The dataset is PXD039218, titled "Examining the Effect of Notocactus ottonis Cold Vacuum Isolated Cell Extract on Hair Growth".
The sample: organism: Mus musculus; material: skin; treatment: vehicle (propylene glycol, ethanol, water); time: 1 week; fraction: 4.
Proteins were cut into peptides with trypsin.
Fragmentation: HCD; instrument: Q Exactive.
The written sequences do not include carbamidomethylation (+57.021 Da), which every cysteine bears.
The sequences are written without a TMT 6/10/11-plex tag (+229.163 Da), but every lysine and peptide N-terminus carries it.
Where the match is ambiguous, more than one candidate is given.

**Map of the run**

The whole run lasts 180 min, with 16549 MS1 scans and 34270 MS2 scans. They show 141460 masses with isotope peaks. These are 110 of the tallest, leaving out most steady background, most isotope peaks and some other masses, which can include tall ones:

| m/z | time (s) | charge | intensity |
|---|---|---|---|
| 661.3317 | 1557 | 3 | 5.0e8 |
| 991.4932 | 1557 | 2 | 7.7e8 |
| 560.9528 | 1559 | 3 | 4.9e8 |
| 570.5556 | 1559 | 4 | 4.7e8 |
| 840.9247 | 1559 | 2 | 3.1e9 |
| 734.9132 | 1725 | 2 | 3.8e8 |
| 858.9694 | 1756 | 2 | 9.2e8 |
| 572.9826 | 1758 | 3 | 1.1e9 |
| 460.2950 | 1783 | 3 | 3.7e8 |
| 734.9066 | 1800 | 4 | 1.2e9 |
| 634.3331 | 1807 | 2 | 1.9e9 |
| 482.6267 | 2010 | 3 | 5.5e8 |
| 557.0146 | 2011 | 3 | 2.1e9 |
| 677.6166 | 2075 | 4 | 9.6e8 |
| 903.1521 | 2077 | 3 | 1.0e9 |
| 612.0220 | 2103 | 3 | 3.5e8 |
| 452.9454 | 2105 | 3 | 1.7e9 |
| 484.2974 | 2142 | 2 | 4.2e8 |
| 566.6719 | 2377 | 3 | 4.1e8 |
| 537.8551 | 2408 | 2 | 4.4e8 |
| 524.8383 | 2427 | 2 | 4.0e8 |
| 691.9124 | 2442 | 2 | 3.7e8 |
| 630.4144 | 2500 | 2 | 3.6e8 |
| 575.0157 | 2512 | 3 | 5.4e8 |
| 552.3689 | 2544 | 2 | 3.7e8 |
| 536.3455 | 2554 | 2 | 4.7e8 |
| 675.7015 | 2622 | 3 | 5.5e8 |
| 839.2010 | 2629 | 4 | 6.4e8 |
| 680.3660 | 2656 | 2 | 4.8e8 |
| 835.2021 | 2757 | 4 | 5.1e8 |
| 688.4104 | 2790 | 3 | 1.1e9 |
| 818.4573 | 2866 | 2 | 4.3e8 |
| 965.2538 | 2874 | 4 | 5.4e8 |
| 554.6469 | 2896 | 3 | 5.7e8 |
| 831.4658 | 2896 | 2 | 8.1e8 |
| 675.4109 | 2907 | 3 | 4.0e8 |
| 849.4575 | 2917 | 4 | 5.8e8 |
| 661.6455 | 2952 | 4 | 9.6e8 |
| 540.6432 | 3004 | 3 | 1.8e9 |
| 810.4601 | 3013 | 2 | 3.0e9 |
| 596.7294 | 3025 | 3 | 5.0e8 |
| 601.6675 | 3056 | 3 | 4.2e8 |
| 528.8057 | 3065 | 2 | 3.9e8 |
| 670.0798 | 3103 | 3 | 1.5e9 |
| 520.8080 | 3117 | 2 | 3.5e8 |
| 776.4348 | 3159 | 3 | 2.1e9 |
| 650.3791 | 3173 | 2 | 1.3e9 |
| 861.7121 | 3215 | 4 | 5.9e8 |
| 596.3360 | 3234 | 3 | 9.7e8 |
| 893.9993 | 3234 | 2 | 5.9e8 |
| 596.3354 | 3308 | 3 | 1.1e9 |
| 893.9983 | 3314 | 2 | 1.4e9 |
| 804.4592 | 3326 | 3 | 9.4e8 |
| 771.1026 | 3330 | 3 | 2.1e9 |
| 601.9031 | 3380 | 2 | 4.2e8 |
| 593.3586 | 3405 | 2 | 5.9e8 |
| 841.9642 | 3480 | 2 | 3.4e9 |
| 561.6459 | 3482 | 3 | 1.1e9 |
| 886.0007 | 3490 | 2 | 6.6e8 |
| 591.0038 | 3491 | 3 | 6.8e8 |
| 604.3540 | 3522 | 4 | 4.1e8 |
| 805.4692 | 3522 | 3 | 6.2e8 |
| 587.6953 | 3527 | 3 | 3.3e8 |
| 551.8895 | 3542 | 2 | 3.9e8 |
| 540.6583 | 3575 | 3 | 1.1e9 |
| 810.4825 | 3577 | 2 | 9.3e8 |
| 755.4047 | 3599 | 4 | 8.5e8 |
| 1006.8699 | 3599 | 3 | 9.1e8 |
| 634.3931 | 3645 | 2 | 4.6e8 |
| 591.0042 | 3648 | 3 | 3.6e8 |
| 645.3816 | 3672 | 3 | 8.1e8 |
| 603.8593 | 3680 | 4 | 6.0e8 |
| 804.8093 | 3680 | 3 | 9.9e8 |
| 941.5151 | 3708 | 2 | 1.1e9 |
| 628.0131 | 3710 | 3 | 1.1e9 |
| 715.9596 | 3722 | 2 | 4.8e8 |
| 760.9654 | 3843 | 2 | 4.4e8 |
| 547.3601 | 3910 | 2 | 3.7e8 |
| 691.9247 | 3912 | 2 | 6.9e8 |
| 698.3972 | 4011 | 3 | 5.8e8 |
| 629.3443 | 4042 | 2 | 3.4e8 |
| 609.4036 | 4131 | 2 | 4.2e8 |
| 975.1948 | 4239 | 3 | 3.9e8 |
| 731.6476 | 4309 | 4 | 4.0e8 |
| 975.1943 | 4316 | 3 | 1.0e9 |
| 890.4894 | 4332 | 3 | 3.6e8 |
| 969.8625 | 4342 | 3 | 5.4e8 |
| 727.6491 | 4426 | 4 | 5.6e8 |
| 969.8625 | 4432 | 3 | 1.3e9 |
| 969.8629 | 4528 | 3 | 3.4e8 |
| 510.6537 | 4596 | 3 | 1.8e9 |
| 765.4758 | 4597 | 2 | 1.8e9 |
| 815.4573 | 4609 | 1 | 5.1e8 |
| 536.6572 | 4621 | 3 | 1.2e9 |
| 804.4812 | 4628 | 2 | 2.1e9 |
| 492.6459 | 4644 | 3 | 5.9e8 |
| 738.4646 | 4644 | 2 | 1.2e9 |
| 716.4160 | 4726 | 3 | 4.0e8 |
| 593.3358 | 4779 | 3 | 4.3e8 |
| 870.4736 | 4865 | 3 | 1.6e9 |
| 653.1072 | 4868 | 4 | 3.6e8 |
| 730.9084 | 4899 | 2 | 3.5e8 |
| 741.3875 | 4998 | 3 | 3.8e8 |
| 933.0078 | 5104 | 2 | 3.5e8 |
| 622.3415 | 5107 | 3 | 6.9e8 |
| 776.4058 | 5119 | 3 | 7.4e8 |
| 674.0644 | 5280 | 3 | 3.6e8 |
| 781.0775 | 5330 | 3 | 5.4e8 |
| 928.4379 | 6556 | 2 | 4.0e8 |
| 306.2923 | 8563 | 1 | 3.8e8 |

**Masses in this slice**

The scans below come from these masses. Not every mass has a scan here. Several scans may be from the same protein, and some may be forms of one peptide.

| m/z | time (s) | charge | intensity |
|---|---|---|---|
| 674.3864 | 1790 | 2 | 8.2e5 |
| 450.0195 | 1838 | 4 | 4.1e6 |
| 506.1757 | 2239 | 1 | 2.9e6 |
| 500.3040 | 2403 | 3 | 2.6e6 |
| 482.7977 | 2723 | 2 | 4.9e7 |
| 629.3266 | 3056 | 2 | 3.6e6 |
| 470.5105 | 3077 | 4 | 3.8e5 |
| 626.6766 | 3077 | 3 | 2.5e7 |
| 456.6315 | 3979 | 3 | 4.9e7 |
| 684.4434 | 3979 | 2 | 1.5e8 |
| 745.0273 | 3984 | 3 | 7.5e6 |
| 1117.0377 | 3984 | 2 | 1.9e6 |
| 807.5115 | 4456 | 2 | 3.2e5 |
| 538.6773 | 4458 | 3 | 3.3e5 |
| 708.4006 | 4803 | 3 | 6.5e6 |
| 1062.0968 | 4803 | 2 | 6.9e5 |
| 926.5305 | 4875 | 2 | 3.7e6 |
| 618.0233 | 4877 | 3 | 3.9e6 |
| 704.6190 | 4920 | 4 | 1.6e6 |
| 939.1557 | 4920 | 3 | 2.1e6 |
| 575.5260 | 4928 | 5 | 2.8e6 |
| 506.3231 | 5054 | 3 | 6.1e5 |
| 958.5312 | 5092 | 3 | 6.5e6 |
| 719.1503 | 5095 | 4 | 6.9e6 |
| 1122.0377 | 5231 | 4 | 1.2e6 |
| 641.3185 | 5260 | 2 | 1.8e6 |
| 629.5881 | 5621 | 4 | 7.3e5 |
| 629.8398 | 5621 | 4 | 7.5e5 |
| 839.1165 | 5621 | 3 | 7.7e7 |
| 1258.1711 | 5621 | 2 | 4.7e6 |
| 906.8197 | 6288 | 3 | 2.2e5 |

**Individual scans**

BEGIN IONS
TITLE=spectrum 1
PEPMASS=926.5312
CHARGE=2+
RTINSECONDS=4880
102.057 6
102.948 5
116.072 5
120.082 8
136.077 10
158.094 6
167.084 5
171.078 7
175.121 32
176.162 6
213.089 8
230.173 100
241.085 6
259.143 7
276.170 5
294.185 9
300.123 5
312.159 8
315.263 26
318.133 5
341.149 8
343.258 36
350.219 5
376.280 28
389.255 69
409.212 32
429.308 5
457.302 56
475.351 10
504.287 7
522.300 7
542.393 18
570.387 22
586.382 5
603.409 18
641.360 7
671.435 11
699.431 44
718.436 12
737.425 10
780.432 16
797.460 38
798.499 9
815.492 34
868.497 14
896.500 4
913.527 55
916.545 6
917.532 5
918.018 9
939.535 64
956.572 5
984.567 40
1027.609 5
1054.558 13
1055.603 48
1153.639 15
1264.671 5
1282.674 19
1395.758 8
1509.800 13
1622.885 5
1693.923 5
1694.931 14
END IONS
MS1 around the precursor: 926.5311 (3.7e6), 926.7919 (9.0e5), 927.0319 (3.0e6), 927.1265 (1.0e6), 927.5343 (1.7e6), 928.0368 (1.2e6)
ID: LNIEVDAAPPVDLTR
Confidence: confident, 99%
Source protein: Keratin, type I cuticular Ha2 (Krt32, Q62168, Mus musculus) (or a close relative)
Fragment annotation:
230.173,tag ion
389.255,y3
939.535,y9
457.302,b2
913.527,b6
1055.603,b8
699.431,b4
984.567,b7
797.460,y7
343.258,b1
409.212,PPVD internal
175.121,y1
315.263,a1
570.387,b3
1282.674,y12
542.393,a3
780.432,y7-17
1153.639,y11
868.497,y8
1509.800,y14
1054.558,y10
671.435,a4
918.018,parent-17(2+)
798.499,b5
294.185,PPV internal
1395.758,y13
312.159,PVD internal
504.287,y4
522.300,PPVDL internal
259.143,y2-17
102.057,imm. E
158.094,y1-17
429.308,a2
1264.671,y12-18
917.532,parent-18(2+)
276.170,y2
1027.609,a8
956.572,a7
896.500,b6-17

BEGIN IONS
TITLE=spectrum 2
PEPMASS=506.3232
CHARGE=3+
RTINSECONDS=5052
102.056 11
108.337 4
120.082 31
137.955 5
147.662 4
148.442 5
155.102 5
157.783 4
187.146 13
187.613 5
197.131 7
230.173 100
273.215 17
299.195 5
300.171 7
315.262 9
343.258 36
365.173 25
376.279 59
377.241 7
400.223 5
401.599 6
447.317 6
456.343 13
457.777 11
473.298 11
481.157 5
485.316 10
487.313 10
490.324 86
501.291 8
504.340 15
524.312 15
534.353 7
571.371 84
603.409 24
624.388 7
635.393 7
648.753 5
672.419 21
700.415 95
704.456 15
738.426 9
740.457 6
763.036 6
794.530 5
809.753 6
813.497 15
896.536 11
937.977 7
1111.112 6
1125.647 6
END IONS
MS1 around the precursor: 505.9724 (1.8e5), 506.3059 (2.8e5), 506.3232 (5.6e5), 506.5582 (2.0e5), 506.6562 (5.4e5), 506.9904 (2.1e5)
ID: ILDELTLNK
Confidence: confident, 99%
Source protein: Keratin, type I cuticular Ha2 (Krt32, Q62168, Mus musculus) (or a close relative)
Fragment annotation:
230.173,tag ion
700.415,b4
490.324,y2
571.371,b3
376.279,y1
343.258,b1
603.409,y3
672.419,a4
704.456,y4
813.497,b5
456.343,b2
102.056,imm. E
896.536,b6-18
473.298,y2-17
315.262,a1

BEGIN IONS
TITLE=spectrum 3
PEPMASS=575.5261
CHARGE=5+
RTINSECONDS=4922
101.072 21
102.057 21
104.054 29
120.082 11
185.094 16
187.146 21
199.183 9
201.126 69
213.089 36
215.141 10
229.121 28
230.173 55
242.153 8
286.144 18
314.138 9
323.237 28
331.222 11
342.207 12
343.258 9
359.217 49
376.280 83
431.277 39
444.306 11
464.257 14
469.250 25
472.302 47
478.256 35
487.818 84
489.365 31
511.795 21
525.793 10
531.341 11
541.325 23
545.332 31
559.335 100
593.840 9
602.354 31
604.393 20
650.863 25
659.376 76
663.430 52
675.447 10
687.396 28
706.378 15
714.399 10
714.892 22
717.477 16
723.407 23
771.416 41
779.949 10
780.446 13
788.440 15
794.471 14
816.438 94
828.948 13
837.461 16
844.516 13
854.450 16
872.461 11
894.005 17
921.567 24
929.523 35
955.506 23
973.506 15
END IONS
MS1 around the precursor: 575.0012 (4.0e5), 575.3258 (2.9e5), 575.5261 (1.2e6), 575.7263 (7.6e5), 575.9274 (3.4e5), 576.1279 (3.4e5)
ID: EISPDTTLLDLQNNDISELRK isolated at M+1
Confidence: confident, 99%
Source protein: Biglycan (Bgn, P28653, Mus musculus)
Fragment annotation:
559.335,b3
487.818,y6(2+)
376.280,y1
659.376,y9(2+)
201.126,IS internal
230.173,tag ion
359.217,b1
472.302,b2
771.416,b5
431.277,y5(2+)
213.089,PD internal
602.354,y8(2+)
545.332,y7(2+)
229.121,LD internal
323.237,y3(2+)
650.863,y9-17(2+)
541.325,b3-18
955.506,b7-18
723.407,y10(2+)
714.892,y10-17(2+)
101.072,imm. Q
187.146,TL-28 internal
102.057,imm. E
894.005,y13(2+)
837.461,y12(2+)
185.094,SP internal
854.450,b6-18
973.506,b7
828.948,y12-17(2+)
844.516,y5-17
780.446,y11(2+)+i
342.207,LLD internal
872.461,b6
444.306,a2
331.222,a1
531.341,a3
215.141,TL internal
779.949,y11(2+)
714.399,y10-18(2+)
314.138,PDT internal
593.840,y8-17(2+)
242.153,LQ internal

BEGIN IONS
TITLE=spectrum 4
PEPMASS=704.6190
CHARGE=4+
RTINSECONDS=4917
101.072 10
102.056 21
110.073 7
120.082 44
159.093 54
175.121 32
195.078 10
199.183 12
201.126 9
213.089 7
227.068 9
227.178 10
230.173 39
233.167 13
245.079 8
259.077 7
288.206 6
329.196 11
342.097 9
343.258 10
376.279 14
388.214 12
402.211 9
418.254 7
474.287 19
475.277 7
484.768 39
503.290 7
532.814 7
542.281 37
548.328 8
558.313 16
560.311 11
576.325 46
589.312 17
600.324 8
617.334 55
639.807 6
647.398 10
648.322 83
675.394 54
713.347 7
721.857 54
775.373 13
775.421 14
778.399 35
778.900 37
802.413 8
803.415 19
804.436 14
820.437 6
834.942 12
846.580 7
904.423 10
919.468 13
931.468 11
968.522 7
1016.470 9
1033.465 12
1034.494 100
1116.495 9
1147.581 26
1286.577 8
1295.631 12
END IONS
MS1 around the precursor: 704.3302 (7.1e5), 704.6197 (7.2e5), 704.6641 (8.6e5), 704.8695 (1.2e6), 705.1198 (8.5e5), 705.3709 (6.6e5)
ID: TSGTVEDDLIIFPDDCEFKR
Confidence: confident, 99%
Source protein: Proteasomal ubiquitin receptor ADRM1 (Adrm1, Q9JKV1, Mus musculus)
Fragment annotation:
1034.494,b8
648.322,y8(2+)
675.394,b5
721.857,y9(2+)
576.325,b4
120.082,imm. F
230.173,tag ion
484.768,y5(2+)
778.900,y10(2+)+i
542.281,y6(2+)
778.399,y10(2+)
175.121,y1
1147.581,b9
102.056,imm. E
558.313,b4-18
804.436,b6
919.468,b7
199.183,LI-28 internal
834.942,y11(2+)
1295.631,y8
647.398,a5
227.178,LI internal
227.068,ED-18 internal
201.126,TV internal
548.328,a4
245.079,ED internal
418.254,b2
968.522,y5
213.089,PD internal
475.277,b3
713.347,y9-17(2+)
639.807,y8-17(2+)

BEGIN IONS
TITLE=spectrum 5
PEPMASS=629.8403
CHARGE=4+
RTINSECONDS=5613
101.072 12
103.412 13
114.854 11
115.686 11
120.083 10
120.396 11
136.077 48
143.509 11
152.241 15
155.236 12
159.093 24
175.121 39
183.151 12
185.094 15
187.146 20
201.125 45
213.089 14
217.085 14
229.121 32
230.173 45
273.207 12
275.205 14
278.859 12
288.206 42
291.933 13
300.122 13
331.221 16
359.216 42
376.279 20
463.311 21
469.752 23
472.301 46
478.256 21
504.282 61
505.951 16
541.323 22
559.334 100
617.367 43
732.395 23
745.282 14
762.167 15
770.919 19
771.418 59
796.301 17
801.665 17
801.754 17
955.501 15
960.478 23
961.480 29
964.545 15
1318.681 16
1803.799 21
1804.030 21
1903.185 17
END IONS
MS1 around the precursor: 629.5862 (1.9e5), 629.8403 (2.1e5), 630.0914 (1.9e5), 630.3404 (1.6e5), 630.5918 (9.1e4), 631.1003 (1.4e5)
ID: EISPDTTLLDLQNNDISELR isolated at M+1
Confidence: confident, 99%
Source protein: Biglycan (Bgn, P28653, Mus musculus)
Fragment annotation:
559.334,b3
504.282,y4
771.418,b5
472.301,b2
230.173,tag ion
201.125,IS internal
617.367,y5
288.206,y2
359.216,b1
175.121,y1
229.121,LD internal
961.480,y8+i
732.395,y6
960.478,y8
541.323,b3-18
331.221,a1
185.094,SP internal
955.501,b7-18
217.085,DT internal
213.089,PD internal
300.122,SPD internal
101.072,imm. Q

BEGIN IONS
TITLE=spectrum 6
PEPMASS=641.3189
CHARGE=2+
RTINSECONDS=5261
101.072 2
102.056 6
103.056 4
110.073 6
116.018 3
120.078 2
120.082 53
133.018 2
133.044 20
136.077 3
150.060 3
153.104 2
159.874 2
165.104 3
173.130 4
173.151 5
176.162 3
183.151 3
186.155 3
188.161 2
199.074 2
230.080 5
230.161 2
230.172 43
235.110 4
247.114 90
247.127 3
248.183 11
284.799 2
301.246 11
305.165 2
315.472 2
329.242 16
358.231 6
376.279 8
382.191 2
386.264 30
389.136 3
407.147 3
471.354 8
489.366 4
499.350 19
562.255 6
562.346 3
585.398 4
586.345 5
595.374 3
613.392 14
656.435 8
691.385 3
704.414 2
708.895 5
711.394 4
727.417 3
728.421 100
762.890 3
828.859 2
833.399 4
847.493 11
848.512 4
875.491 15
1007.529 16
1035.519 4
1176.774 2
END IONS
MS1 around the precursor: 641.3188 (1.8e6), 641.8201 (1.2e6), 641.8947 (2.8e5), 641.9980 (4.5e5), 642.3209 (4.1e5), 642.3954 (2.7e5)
ID: VGINDFCPM
Confidence: confident, 99%
Source protein: Biglycan (Bgn, P28653, Mus musculus)
Fragment annotation:
728.421,b5
247.114,y2
120.082,imm. F
230.172,tag ion
386.264,b2
133.044,imm. C(cam)
499.350,b3
329.242,b1
1007.529,a7
875.491,b6
613.392,b4
847.493,a6
301.246,a1
471.354,a3
230.080,ND internal
585.398,a4
1035.519,b7
711.394,b5-17
407.147,y3
389.136,y3-18
150.060,y1

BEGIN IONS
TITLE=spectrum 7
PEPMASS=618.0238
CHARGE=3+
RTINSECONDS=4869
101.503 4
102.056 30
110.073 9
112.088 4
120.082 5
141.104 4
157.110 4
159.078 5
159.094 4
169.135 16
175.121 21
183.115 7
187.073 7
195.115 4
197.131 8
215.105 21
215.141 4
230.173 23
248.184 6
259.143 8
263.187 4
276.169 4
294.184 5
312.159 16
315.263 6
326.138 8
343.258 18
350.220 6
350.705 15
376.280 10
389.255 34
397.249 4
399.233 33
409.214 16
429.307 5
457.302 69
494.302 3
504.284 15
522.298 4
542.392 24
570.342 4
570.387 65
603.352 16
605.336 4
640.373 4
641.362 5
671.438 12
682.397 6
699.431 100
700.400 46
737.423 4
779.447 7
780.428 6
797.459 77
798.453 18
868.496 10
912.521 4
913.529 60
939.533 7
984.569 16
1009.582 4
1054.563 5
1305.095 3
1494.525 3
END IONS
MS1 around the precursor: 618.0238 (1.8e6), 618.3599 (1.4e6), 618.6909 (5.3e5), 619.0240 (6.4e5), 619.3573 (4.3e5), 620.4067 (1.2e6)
The same neutral mass as scan 1, at another charge and at about the same time. Shared peaks include scan 1's y1, y2, y3, y4, y7, y8, y9 and y10.
ID: LNIEVDAAPPVDLTR
Confidence: confident, 99%
Source protein: Keratin, type I cuticular Ha2 (Krt32, Q62168, Mus musculus) (or a close relative)
Fragment annotation:
699.431,b4
797.459,y7
457.302,b2
570.387,b3
913.529,b6
700.400,y6
389.255,y3
399.233,y7(2+)
102.056,imm. E
542.392,a3
230.173,tag ion
215.105,VD internal
175.121,y1
343.258,b1
603.352,y5
169.135,PV-28 internal
312.159,PVD internal
984.569,b7
409.214,PPVD internal
504.284,y4
350.705,y6(2+)
671.438,a4
868.496,y8
197.131,PV internal
259.143,y2-17
939.533,y9
187.073,DA internal
779.447,y7-18
780.428,y7-17
315.263,a1
682.397,b4-17
429.307,a2
294.184,PPV internal
1054.563,y10
159.078,DA-28 internal
195.115,PP internal
522.298,PPVDL internal
215.141,LT internal
112.088,imm. R-17
157.110,y1-18
276.169,y2

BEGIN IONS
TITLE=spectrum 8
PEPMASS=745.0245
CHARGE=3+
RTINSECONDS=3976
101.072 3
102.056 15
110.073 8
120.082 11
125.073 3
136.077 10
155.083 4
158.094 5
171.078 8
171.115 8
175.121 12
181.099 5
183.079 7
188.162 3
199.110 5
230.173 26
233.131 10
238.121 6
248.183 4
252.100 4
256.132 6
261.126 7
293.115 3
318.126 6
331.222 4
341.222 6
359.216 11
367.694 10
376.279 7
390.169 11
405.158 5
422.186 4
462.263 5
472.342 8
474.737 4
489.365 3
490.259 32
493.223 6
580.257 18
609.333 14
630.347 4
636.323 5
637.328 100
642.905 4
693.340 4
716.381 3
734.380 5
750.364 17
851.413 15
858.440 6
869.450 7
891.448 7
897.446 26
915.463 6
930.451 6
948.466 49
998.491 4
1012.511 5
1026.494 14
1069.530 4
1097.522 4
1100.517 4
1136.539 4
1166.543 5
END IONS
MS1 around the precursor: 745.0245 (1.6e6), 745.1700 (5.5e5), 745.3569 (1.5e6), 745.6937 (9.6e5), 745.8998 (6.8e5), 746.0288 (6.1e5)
ID: EMFPYEASTPTGISASCR
Confidence: confident, 99%
Source protein: Lamina-associated polypeptide 2, isoforms beta/delta/epsilon/gamma (Tmpo, Q61029, Mus musculus)
Fragment annotation:
637.328,b3
948.466,y9
490.259,b2
230.173,tag ion
897.446,b5
580.257,y5
750.364,y7
102.056,imm. E
851.413,y8
609.333,a3
1026.494,b6
175.121,y1
359.216,b1
390.169,PYE internal
120.082,imm. F
136.077,imm. Y
233.131,PY-28 internal
171.115,GI internal
261.126,PY internal
869.450,a5
256.132,PTG internal
238.121,PTG-18 internal
930.451,y9-18
318.126,y2-17
493.223,y4
199.110,TP internal
734.380,b4
1166.543,b8-18
462.263,a2
181.099,TP-18 internal
158.094,y1-17
405.158,y3-17
422.186,y3
1136.539,y11
998.491,a6
474.737,y9(2+)
693.340,y6
331.222,a1
1097.522,b7
1069.530,a7
293.115,YE internal

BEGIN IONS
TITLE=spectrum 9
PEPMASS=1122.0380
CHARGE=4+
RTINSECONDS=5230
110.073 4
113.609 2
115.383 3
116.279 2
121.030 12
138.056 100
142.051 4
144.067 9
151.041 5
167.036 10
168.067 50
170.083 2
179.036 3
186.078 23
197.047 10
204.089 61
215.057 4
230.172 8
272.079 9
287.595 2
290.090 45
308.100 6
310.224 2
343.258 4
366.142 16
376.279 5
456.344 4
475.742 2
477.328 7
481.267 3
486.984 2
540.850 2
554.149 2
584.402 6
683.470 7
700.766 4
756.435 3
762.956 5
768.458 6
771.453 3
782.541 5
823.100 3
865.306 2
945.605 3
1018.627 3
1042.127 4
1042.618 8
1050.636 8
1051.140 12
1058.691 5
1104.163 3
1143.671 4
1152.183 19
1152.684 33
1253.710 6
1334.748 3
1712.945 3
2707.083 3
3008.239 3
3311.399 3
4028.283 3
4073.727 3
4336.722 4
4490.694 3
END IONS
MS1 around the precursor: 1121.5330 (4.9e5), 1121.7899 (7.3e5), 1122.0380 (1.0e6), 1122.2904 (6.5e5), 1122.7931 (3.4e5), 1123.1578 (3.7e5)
ID: LLQVVYLHSNNITK plus an N-glycan near 2385 Da; its composition is open
Confidence: probable, 90%
Source protein: Biglycan (Bgn, P28653, Mus musculus)
Fragment annotation:
138.056,HexNAc fragment
204.089,HexNAc
168.067,HexNAc-2H2O
1152.684,Y1(2+)+i
186.078,HexNAc-H2O
1152.183,Y1(2+)
366.142,HexHexNAc
1051.140,Y0(2+)+i
144.067,HexNAc fragment
1050.636,Y0(2+)
230.172,tag ion
683.470,b4
477.328,y2
584.402,b3
768.458,Y1(3+)
1058.691,b7
782.541,b5
376.279,y1
343.258,b1
456.344,b2
110.073,imm. H
700.766,Y0(3+)
1334.748,Y3(2+)
945.605,b6

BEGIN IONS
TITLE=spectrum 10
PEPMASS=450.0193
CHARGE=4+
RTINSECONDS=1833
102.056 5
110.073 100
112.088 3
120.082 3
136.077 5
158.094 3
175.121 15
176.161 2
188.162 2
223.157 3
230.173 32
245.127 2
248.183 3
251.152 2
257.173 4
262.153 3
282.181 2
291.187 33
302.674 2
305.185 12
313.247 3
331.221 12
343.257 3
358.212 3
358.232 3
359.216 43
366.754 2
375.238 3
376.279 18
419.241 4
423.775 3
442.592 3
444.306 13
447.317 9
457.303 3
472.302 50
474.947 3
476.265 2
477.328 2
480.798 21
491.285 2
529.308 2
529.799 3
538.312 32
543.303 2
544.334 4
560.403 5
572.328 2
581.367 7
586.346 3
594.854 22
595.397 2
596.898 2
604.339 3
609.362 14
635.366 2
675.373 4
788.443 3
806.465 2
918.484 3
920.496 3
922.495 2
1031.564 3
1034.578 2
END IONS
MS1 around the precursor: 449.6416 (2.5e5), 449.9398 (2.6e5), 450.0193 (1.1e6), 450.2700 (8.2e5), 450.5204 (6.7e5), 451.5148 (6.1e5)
ID: ELHLDNNKLSR
Confidence: confident, 99%
Source protein: Biglycan (Bgn, P28653, Mus musculus)
Fragment annotation:
110.073,imm. H
472.302,b2
359.216,b1
230.173,tag ion
538.312,y7(2+)
594.854,y8(2+)
480.798,y6(2+)
175.121,y1
609.362,b3
444.306,a2
305.185,b3(2+)
331.221,a1
581.367,a3
102.056,imm. E
419.241,b5(2+)
423.775,y5(2+)
375.238,y3
442.592,y9(3+)
112.088,imm. R-17
262.153,y2
529.799,y7-17(2+)
474.947,b8(3+)
158.094,y1-17
358.212,y3-17
223.157,LH-28 internal
586.346,y8-17(2+)
529.308,y7-18(2+)
245.127,y2-17
366.754,y4(2+)
251.152,LH internal
476.265,b6(2+)

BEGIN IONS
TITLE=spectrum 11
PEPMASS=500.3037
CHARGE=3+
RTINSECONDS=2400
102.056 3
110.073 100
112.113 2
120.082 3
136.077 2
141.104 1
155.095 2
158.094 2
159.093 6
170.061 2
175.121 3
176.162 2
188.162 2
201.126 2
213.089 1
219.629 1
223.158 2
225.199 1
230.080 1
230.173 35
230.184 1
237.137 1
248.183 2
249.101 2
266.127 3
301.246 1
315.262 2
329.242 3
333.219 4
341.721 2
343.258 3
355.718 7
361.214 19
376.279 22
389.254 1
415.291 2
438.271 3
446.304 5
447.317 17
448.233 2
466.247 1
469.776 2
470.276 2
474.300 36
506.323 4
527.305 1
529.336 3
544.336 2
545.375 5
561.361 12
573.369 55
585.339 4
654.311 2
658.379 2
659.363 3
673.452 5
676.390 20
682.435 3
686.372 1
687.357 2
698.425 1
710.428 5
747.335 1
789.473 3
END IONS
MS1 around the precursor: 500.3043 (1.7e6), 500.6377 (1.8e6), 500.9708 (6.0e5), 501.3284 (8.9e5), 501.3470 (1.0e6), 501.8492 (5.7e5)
ID: MIVHIDNAK
Confidence: confident, 99%
Source protein: Keratin, type I cuticular Ha2 (Krt32, Q62168, Mus musculus) (or a close relative)
Fragment annotation:
110.073,imm. H
573.369,b3
474.300,b2
230.173,tag ion
376.279,y1
676.390,y4
361.214,b1
447.317,y2
561.361,y3
355.718,b4(2+)
446.304,a2
710.428,b4
545.375,a3
333.219,a1
659.363,y4-17
789.473,y5
682.435,a4
658.379,y4-18
469.776,b6(2+)
544.336,y3-17
237.137,VH internal
230.080,DN internal

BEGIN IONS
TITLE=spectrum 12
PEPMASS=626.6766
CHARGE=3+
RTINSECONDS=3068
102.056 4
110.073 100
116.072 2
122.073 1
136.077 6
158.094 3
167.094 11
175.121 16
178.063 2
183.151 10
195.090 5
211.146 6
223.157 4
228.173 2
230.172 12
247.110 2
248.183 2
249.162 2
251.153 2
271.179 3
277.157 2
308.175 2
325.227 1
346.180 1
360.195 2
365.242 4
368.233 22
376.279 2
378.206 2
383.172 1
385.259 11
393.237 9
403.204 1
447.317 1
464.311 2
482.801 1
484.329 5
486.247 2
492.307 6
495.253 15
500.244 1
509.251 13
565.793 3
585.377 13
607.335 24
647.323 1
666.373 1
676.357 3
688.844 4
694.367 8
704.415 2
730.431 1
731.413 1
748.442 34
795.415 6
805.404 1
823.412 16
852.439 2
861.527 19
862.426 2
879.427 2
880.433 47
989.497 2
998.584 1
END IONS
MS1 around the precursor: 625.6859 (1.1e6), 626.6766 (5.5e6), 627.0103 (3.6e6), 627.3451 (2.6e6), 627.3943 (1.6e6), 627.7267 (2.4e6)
ID: YVDSEGHLYTVPIR
Confidence: confident, 99%
Source protein: Caveolin-1 (Cav1, P49817, Mus musculus)
Fragment annotation:
110.073,imm. H
880.433,b6
748.442,y6
607.335,b3
368.233,y3-17
861.527,y7
175.121,y1
823.412,b5
509.251,b7(2+)
585.377,y5
230.172,tag ion
167.094,GH-28 internal
385.259,y3
183.151,PI-28 internal
393.237,b1
694.367,b4
795.415,a5
136.077,imm. Y
211.146,PI internal
492.307,b2
484.329,y4
195.090,GH internal
102.056,imm. E
365.242,a1
688.844,b10-18(2+)
223.157,HL-28 internal
271.179,y2-17
565.793,b8(2+)
676.357,b4-18
158.094,y1-17
862.426,b6-18
251.153,HL internal
464.311,a2
360.195,LYT-18 internal
249.162,LY-28 internal
378.206,LYT internal
852.439,a6
277.157,LY internal
308.175,GHL internal
730.431,y6-18
805.404,b5-18
647.323,b9(2+)
666.373,a4
500.244,b7-18(2+)
731.413,y6-17
998.584,y8

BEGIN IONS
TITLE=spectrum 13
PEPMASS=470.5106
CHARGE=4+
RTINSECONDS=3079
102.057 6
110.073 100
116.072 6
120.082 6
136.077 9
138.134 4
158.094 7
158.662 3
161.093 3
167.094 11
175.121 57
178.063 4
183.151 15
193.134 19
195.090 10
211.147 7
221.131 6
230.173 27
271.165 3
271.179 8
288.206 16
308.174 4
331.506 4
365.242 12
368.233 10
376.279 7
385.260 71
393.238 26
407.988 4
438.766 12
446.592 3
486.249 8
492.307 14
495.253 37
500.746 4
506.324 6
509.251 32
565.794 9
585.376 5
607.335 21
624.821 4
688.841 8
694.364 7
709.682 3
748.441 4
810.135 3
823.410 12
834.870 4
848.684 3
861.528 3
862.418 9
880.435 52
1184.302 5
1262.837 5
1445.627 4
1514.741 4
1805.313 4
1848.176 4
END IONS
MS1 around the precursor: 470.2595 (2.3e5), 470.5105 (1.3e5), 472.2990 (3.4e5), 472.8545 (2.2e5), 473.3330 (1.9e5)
ID: YVDSEGHLYTVPIR isolated at M+1
Confidence: confident, 99%
Source protein: Caveolin-1 (Cav1, P49817, Mus musculus)
Fragment annotation:
110.073,imm. H
385.260,y3
175.121,y1
880.435,b6
509.251,b7(2+)
230.173,tag ion
393.238,b1
607.335,b3
193.134,y3(2+)
288.206,y2
183.151,PI-28 internal
492.307,b2
823.410,b5
365.242,a1
167.094,GH-28 internal
195.090,GH internal
368.233,y3-17
862.418,b6-18
565.794,b8(2+)
136.077,imm. Y
271.179,y2-17
688.841,b10-18(2+)
211.147,PI internal
694.364,b4
158.094,y1-17
102.057,imm. E
585.376,y5
748.441,y6
308.174,GHL internal
861.528,y7

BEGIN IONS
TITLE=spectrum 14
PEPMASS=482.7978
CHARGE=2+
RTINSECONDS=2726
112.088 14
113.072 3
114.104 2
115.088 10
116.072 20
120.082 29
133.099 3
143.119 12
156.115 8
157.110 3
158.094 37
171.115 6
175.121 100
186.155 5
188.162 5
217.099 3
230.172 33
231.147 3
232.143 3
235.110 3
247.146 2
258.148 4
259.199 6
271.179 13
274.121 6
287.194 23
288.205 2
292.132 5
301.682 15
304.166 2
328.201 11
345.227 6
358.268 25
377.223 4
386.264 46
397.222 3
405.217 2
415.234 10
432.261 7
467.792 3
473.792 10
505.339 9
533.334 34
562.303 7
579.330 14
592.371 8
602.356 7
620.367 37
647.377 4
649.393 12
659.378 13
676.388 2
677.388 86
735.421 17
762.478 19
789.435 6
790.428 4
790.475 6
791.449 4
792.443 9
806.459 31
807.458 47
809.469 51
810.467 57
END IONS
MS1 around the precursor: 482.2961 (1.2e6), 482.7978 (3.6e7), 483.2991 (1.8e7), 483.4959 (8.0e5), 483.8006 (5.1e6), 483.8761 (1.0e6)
ID: GVFSGLR
Confidence: confident, 99%
Source protein: Biglycan (Bgn, P28653, Mus musculus) (or a close relative)
Fragment annotation:
175.121,y1
677.388,b5
386.264,b2
620.367,b4
158.094,y1-17
533.334,b3
230.172,tag ion
120.082,imm. F
358.268,a2
287.194,b1
762.478,a6
112.088,imm. R-17
579.330,y5
659.378,b5-18
271.179,y2-17
649.393,a5
143.119,GL-28 internal
328.201,y3-17
473.792,parent-18(2+)
415.234,y4-17
505.339,a3
592.371,a4
602.356,b4-18
432.261,y4
562.303,y5-17
274.121,FSG-18 internal
171.115,GL internal
259.199,a1
345.227,y3
790.475,b6
292.132,FSG internal
258.148,SGL internal
157.110,y1-18
235.110,FS internal
217.099,FS-18 internal
288.205,y2
247.146,VF internal
405.217,FSGL internal

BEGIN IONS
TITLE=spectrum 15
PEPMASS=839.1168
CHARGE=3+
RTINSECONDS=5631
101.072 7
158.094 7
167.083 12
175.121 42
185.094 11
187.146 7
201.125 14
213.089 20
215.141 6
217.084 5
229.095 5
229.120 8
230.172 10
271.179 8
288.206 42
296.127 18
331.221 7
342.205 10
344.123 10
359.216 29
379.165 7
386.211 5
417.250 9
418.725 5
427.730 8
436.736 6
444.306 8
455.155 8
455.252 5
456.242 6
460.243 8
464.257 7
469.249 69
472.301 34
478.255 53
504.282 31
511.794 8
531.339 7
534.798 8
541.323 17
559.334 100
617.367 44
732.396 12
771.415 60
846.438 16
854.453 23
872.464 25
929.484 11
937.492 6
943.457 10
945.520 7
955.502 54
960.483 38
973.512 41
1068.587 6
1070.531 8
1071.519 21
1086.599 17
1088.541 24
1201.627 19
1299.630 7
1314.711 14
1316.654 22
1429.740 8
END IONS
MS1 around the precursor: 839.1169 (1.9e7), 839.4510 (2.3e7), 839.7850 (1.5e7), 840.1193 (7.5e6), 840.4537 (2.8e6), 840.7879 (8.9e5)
ID: EISPDTTLLDLQNNDISELR
Confidence: confident, 99%
Source protein: Biglycan (Bgn, P28653, Mus musculus)
Fragment annotation:
559.334,b3
771.415,b5
955.502,b7-18
617.367,y5
288.206,y2
175.121,y1
973.512,b7
960.483,y8
472.301,b2
504.282,y4
359.216,b1
872.464,b6
1088.541,y9
854.453,b6-18
1316.654,y11
1071.519,y9-17
213.089,PD internal
1201.627,y10
541.323,b3-18
1086.599,b8
846.438,y7
201.125,IS internal
1314.711,b10
732.396,y6
167.083,SP-18 internal
185.094,SP internal
342.205,LLD internal
943.457,y8-17
344.123,NND internal
230.172,tag ion
417.250,y3
1429.740,y12
229.120,LD internal
271.179,y2-17
444.306,a2
1070.531,y9-18
1299.630,y11-17
331.221,a1
187.146,TL-28 internal
158.094,y1-17
945.520,a7
531.339,a3
101.072,imm. Q
215.141,TL internal
1068.587,b8-18
217.084,DT internal
229.095,NN internal

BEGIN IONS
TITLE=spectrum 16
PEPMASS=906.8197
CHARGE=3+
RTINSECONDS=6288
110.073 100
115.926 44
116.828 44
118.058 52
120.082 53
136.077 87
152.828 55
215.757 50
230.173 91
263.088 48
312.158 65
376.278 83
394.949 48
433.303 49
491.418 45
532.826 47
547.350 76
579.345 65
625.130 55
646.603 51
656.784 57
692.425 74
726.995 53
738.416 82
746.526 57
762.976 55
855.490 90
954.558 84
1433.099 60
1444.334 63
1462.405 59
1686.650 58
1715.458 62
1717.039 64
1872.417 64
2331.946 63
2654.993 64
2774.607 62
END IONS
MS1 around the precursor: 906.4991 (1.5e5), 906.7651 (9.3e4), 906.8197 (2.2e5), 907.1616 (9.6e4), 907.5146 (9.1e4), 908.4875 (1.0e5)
ID: VYSIYVHTFCDPLFEAIGK isolated at M+1
Confidence: likely, 70%
Also possible: anything else [unlikely, 30%]
Source protein: Caveolin-1 (Cav1, P49817, Mus musculus), if the peptide is right
Fragment annotation:
110.073,imm. H
230.173,tag ion
855.490,b5
136.077,imm. Y
954.558,b6
376.278,y1
692.425,b4
579.345,b3
120.082,imm. F
433.303,y2

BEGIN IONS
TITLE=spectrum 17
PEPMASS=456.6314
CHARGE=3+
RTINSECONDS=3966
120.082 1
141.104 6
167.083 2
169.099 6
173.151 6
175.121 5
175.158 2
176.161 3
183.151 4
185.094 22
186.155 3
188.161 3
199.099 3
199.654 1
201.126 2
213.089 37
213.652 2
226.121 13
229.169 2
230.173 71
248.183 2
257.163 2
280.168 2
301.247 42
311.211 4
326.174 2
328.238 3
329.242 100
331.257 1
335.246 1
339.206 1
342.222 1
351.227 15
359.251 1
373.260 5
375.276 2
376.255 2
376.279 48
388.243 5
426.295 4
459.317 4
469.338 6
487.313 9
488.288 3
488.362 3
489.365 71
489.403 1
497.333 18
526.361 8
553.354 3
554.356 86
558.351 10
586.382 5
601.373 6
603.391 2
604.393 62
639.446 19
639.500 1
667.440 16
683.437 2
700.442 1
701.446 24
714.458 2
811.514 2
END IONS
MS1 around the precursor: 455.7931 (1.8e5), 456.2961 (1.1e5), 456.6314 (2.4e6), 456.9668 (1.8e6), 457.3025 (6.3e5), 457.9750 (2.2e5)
ID: VPAGLPDLK
Confidence: confident, 99%
Source protein: Biglycan (Bgn, P28653, Mus musculus)
Fragment annotation:
329.242,b1
554.356,b4
230.173,tag ion
489.365,y2
604.393,y3
376.279,y1
301.247,a1
213.089,PD internal
701.446,y4
185.094,PD-28 internal
639.446,a5
497.333,b3
667.440,b5
351.227,y4(2+)
226.121,PAG internal
526.361,a4
169.099,PA internal
141.104,PA-28 internal
469.338,a3
586.382,y3-18
426.295,b2
683.437,y4-18
326.174,LPD internal
359.251,y1-17
339.206,PAGL internal
342.222,y4-18(2+)

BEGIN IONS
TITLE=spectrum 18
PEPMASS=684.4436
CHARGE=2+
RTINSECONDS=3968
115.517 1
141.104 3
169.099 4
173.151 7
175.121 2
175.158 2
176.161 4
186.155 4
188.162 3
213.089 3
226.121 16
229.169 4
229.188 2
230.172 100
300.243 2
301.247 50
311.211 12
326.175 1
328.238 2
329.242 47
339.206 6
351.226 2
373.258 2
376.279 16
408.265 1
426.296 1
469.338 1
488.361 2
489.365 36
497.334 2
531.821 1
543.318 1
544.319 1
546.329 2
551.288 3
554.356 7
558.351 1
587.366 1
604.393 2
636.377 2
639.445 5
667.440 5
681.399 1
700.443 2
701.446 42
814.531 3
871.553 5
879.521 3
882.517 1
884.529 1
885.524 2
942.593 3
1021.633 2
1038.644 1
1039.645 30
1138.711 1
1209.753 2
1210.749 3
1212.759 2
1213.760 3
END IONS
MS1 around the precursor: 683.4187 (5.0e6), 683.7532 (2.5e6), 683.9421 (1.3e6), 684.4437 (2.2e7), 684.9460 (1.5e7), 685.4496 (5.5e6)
Same neutral mass as scan 17, at another charge and at about the same time. The peaks in common include scan 17's b3, b4, b5, y1, y2, y3, y4 and y4(2+).
ID: VPAGLPDLK
Confidence: confident, 99%
Source protein: Biglycan (Bgn, P28653, Mus musculus)
Fragment annotation:
230.172,tag ion
301.247,a1
329.242,b1
701.446,y4
489.365,y2
1039.645,y8
226.121,PAG internal
376.279,y1
554.356,b4
339.206,PAGL internal
667.440,b5
871.553,y6
639.445,a5
169.099,PA internal
879.521,b7
942.593,y7
551.288,PAGLPD internal
213.089,PD internal
141.104,PA-28 internal
814.531,y5
604.393,y3
351.226,y4(2+)
497.334,b3
1021.633,y8-18
326.175,LPD internal
469.338,a3
587.366,y3-17
426.296,b2

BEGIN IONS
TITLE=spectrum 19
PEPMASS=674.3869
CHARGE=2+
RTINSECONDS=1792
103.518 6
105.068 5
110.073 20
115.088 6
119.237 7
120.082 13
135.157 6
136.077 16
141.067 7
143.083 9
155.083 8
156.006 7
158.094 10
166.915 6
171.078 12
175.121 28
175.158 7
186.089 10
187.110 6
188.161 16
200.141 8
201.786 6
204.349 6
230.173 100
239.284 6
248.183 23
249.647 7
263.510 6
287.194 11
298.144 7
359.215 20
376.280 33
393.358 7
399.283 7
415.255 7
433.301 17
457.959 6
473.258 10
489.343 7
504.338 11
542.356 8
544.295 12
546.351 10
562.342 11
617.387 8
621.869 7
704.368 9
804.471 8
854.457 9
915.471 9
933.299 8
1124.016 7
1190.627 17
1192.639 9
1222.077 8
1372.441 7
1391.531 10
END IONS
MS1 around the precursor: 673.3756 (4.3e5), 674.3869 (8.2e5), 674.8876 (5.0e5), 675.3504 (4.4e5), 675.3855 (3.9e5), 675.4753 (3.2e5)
ID: ENAELEGK
Confidence: confident, 99%
Source protein: Keratin, type I cuticular Ha2 (Krt32, Q62168, Mus musculus) (or a close relative)
Fragment annotation:
230.173,tag ion
376.280,y1
359.215,b1
433.301,y2
544.295,b3
562.342,y3
473.258,b2
915.471,b6
804.471,y5

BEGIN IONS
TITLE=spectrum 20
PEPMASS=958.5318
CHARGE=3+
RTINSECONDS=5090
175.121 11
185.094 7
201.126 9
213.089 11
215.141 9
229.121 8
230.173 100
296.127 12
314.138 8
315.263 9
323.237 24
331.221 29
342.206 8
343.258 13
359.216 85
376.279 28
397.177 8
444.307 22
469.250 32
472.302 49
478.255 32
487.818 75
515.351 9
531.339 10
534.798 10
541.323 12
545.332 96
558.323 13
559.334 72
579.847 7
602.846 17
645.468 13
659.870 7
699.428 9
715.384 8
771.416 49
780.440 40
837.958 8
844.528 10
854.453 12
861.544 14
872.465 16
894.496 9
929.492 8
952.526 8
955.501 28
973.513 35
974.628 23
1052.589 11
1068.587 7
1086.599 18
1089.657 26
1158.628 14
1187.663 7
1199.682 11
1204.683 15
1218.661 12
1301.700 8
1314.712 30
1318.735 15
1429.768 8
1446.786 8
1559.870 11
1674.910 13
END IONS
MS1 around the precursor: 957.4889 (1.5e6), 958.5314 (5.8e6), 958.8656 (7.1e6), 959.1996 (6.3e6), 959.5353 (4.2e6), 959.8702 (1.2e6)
Against scan 15, the neutral mass is about 358.24 Da heavier. Recurring here: scan 15's b1, b2, b3, b5, b6, b7, b8 and b10. Moved by the same mass: that scan's y7 to 1204.683 (y8 here), y8 to 1318.735 (y9 here), y9 to 1446.786 (y10 here), y10 to 1559.870 (y11 here), y11 to 1674.910 (y12 here).
ID: EISPDTTLLDLQNN(+0.98)DISELRK
Confidence: confident, 99%
Source protein: Biglycan (Bgn, P28653, Mus musculus)
Fragment annotation:
230.173,tag ion
545.332,y7(2+)
359.216,b1
487.818,y6(2+)
559.334,b3
771.416,b5
472.302,b2
780.440,y11(2+)
973.513,b7
1314.712,b10
331.221,a1
376.279,y1
955.501,b7-18
1089.657,y7
323.237,y3(2+)
974.628,y6
444.307,a2
1086.599,b8
602.846,y8(2+)
872.465,b6
1318.735,y9
1204.683,y8
861.544,y5
1674.910,y12
645.468,y3
296.127,PDT-18 internal
854.453,b6-18
541.323,b3-18
1199.682,b9
213.089,PD internal
1559.870,y11
531.339,a3
201.126,IS internal
515.351,y2-17
894.496,y13(2+)
215.141,TL internal
229.121,LD internal
715.384,y10-17(2+)
342.206,LLD internal
1301.700,y9-17
837.958,y12(2+)
1429.768,y10-17
314.138,PDT internal
952.526,parent-18(3+)
1446.786,y10
1068.587,b8-18
1187.663,y8-17
185.094,SP internal
659.870,y9(2+)

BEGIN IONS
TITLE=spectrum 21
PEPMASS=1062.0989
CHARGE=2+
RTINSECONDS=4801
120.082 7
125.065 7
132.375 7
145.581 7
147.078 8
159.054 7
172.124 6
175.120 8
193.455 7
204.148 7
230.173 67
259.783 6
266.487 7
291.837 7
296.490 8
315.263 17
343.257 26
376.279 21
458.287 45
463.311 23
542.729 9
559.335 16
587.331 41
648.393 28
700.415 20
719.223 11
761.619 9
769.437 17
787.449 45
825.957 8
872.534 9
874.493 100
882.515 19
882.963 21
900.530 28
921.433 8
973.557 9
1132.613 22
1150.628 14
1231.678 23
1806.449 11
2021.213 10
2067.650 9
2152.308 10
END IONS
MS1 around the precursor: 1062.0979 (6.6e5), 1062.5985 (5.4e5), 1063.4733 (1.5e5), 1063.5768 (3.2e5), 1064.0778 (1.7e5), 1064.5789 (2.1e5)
ID: IDELSLYSVPEGQSK
Confidence: confident, 99%
Source protein: MICOS complex subunit Mic26 (Apoo, Q9DCZ4, Mus musculus)
Fragment annotation:
874.493,y6
230.173,tag ion
458.287,b2
787.449,b5
587.331,b3
648.393,y4
900.530,b6
343.257,b1
1231.678,b9-18
463.311,y2
1132.613,b8-18
376.279,y1
700.415,b4
882.515,b6-18
769.437,b5-18
315.263,a1
559.335,a3
1150.628,b8
973.557,y7
872.534,a6

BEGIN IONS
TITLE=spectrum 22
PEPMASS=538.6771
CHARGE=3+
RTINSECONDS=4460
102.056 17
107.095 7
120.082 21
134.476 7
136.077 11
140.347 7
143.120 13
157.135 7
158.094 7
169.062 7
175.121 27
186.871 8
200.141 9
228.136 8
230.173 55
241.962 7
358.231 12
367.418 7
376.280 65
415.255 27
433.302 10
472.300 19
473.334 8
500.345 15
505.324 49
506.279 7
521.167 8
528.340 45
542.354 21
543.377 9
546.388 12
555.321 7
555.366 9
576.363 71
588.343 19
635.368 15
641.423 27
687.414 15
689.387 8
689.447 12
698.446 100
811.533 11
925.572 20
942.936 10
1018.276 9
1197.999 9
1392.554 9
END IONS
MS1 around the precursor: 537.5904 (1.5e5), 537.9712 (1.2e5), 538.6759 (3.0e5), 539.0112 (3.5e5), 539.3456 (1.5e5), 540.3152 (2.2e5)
ID: QGLLGINIAEK
Confidence: confident, 99%
Source protein: Long-chain specific acyl-CoA dehydrogenase, mitochondrial (Acadl, P51174, Mus musculus)
Fragment annotation:
698.446,b5
576.363,y3
376.280,y1
230.173,tag ion
505.324,y2
528.340,b3
641.423,b4
415.255,b2
925.572,b7
102.056,imm. E
500.345,a3
358.231,b1
689.447,y4
811.533,b6
200.141,IN-28 internal
228.136,IN internal

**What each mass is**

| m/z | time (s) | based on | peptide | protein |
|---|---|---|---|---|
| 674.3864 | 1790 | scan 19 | ENAELEGK | Krt32 (or a close relative) |
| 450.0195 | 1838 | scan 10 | ELHLDNNKLSR | Bgn |
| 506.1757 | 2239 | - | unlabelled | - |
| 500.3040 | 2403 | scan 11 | MIVHIDNAK | Krt32 (or a close relative) |
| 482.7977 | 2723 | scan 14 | GVFSGLR | Bgn (or a close relative) |
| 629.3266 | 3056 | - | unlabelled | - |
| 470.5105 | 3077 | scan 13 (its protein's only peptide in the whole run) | YVDSEGHLYTVPIR isolated at M+1 | Cav1 (rests on one peptide) |
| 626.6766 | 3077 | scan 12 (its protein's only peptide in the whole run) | YVDSEGHLYTVPIR | Cav1 (rests on one peptide) |
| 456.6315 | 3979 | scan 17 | VPAGLPDLK | Bgn |
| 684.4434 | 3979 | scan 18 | VPAGLPDLK | Bgn |
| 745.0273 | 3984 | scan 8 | EMFPYEASTPTGISASCR | Tmpo |
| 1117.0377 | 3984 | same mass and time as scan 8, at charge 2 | EMFPYEASTPTGISASCR | Tmpo |
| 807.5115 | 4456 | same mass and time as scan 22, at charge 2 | QGLLGINIAEK | Acadl |
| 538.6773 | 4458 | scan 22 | QGLLGINIAEK | Acadl |
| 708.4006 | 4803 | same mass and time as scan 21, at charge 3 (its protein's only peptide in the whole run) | IDELSLYSVPEGQSK | Apoo (rests on one peptide) |
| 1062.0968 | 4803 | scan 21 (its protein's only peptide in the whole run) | IDELSLYSVPEGQSK | Apoo (rests on one peptide) |
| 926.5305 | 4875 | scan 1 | LNIEVDAAPPVDLTR | Krt32 (or a close relative) |
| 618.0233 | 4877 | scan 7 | LNIEVDAAPPVDLTR | Krt32 (or a close relative) |
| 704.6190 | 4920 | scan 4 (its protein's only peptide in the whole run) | TSGTVEDDLIIFPDDCEFKR | Adrm1 (rests on one peptide) |
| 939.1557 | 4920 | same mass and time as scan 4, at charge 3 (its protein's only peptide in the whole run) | TSGTVEDDLIIFPDDCEFKR | Adrm1 (rests on one peptide) |
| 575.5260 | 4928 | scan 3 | EISPDTTLLDLQNNDISELRK isolated at M+1 | Bgn |
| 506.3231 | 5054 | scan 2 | ILDELTLNK | Krt32 (or a close relative) |
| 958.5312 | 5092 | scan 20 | EISPDTTLLDLQNN(+0.98)DISELRK | Bgn |
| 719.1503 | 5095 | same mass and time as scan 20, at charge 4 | EISPDTTLLDLQNN(+0.98)DISELRK | Bgn |
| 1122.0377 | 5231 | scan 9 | LLQVVYLHSNNITK plus an N-glycan near 2385 Da; its composition is open | Bgn |
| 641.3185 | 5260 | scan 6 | VGINDFCPM | Bgn |
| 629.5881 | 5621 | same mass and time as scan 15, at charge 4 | EISPDTTLLDLQNNDISELR | Bgn |
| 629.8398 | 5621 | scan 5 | EISPDTTLLDLQNNDISELR isolated at M+1 | Bgn |
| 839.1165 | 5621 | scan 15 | EISPDTTLLDLQNNDISELR | Bgn |
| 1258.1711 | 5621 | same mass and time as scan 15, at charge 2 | EISPDTTLLDLQNNDISELR | Bgn |
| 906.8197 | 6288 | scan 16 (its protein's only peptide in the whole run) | VYSIYVHTFCDPLFEAIGK isolated at M+1 (uncertain) | Cav1, if the peptide is right (rests on one peptide) |

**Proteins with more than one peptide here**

- Scans 1, 2, 7, 11 and 19: 4 peptides of Keratin, type I cuticular Ha2 (Krt32, Q62168, Mus musculus). These scans cover residues 79-86, 126-134, 164-172 and 208-222 of its 407 residues.
- Scans 3, 5, 6, 9, 10, 14, 15, 17, 18 and 20: 7 peptides of Biglycan (Bgn, P28653, Mus musculus). These scans cover residues 88-108, 178-184 and 282-324 of its 369 residues. 1 of the peptides could also come from a close relative.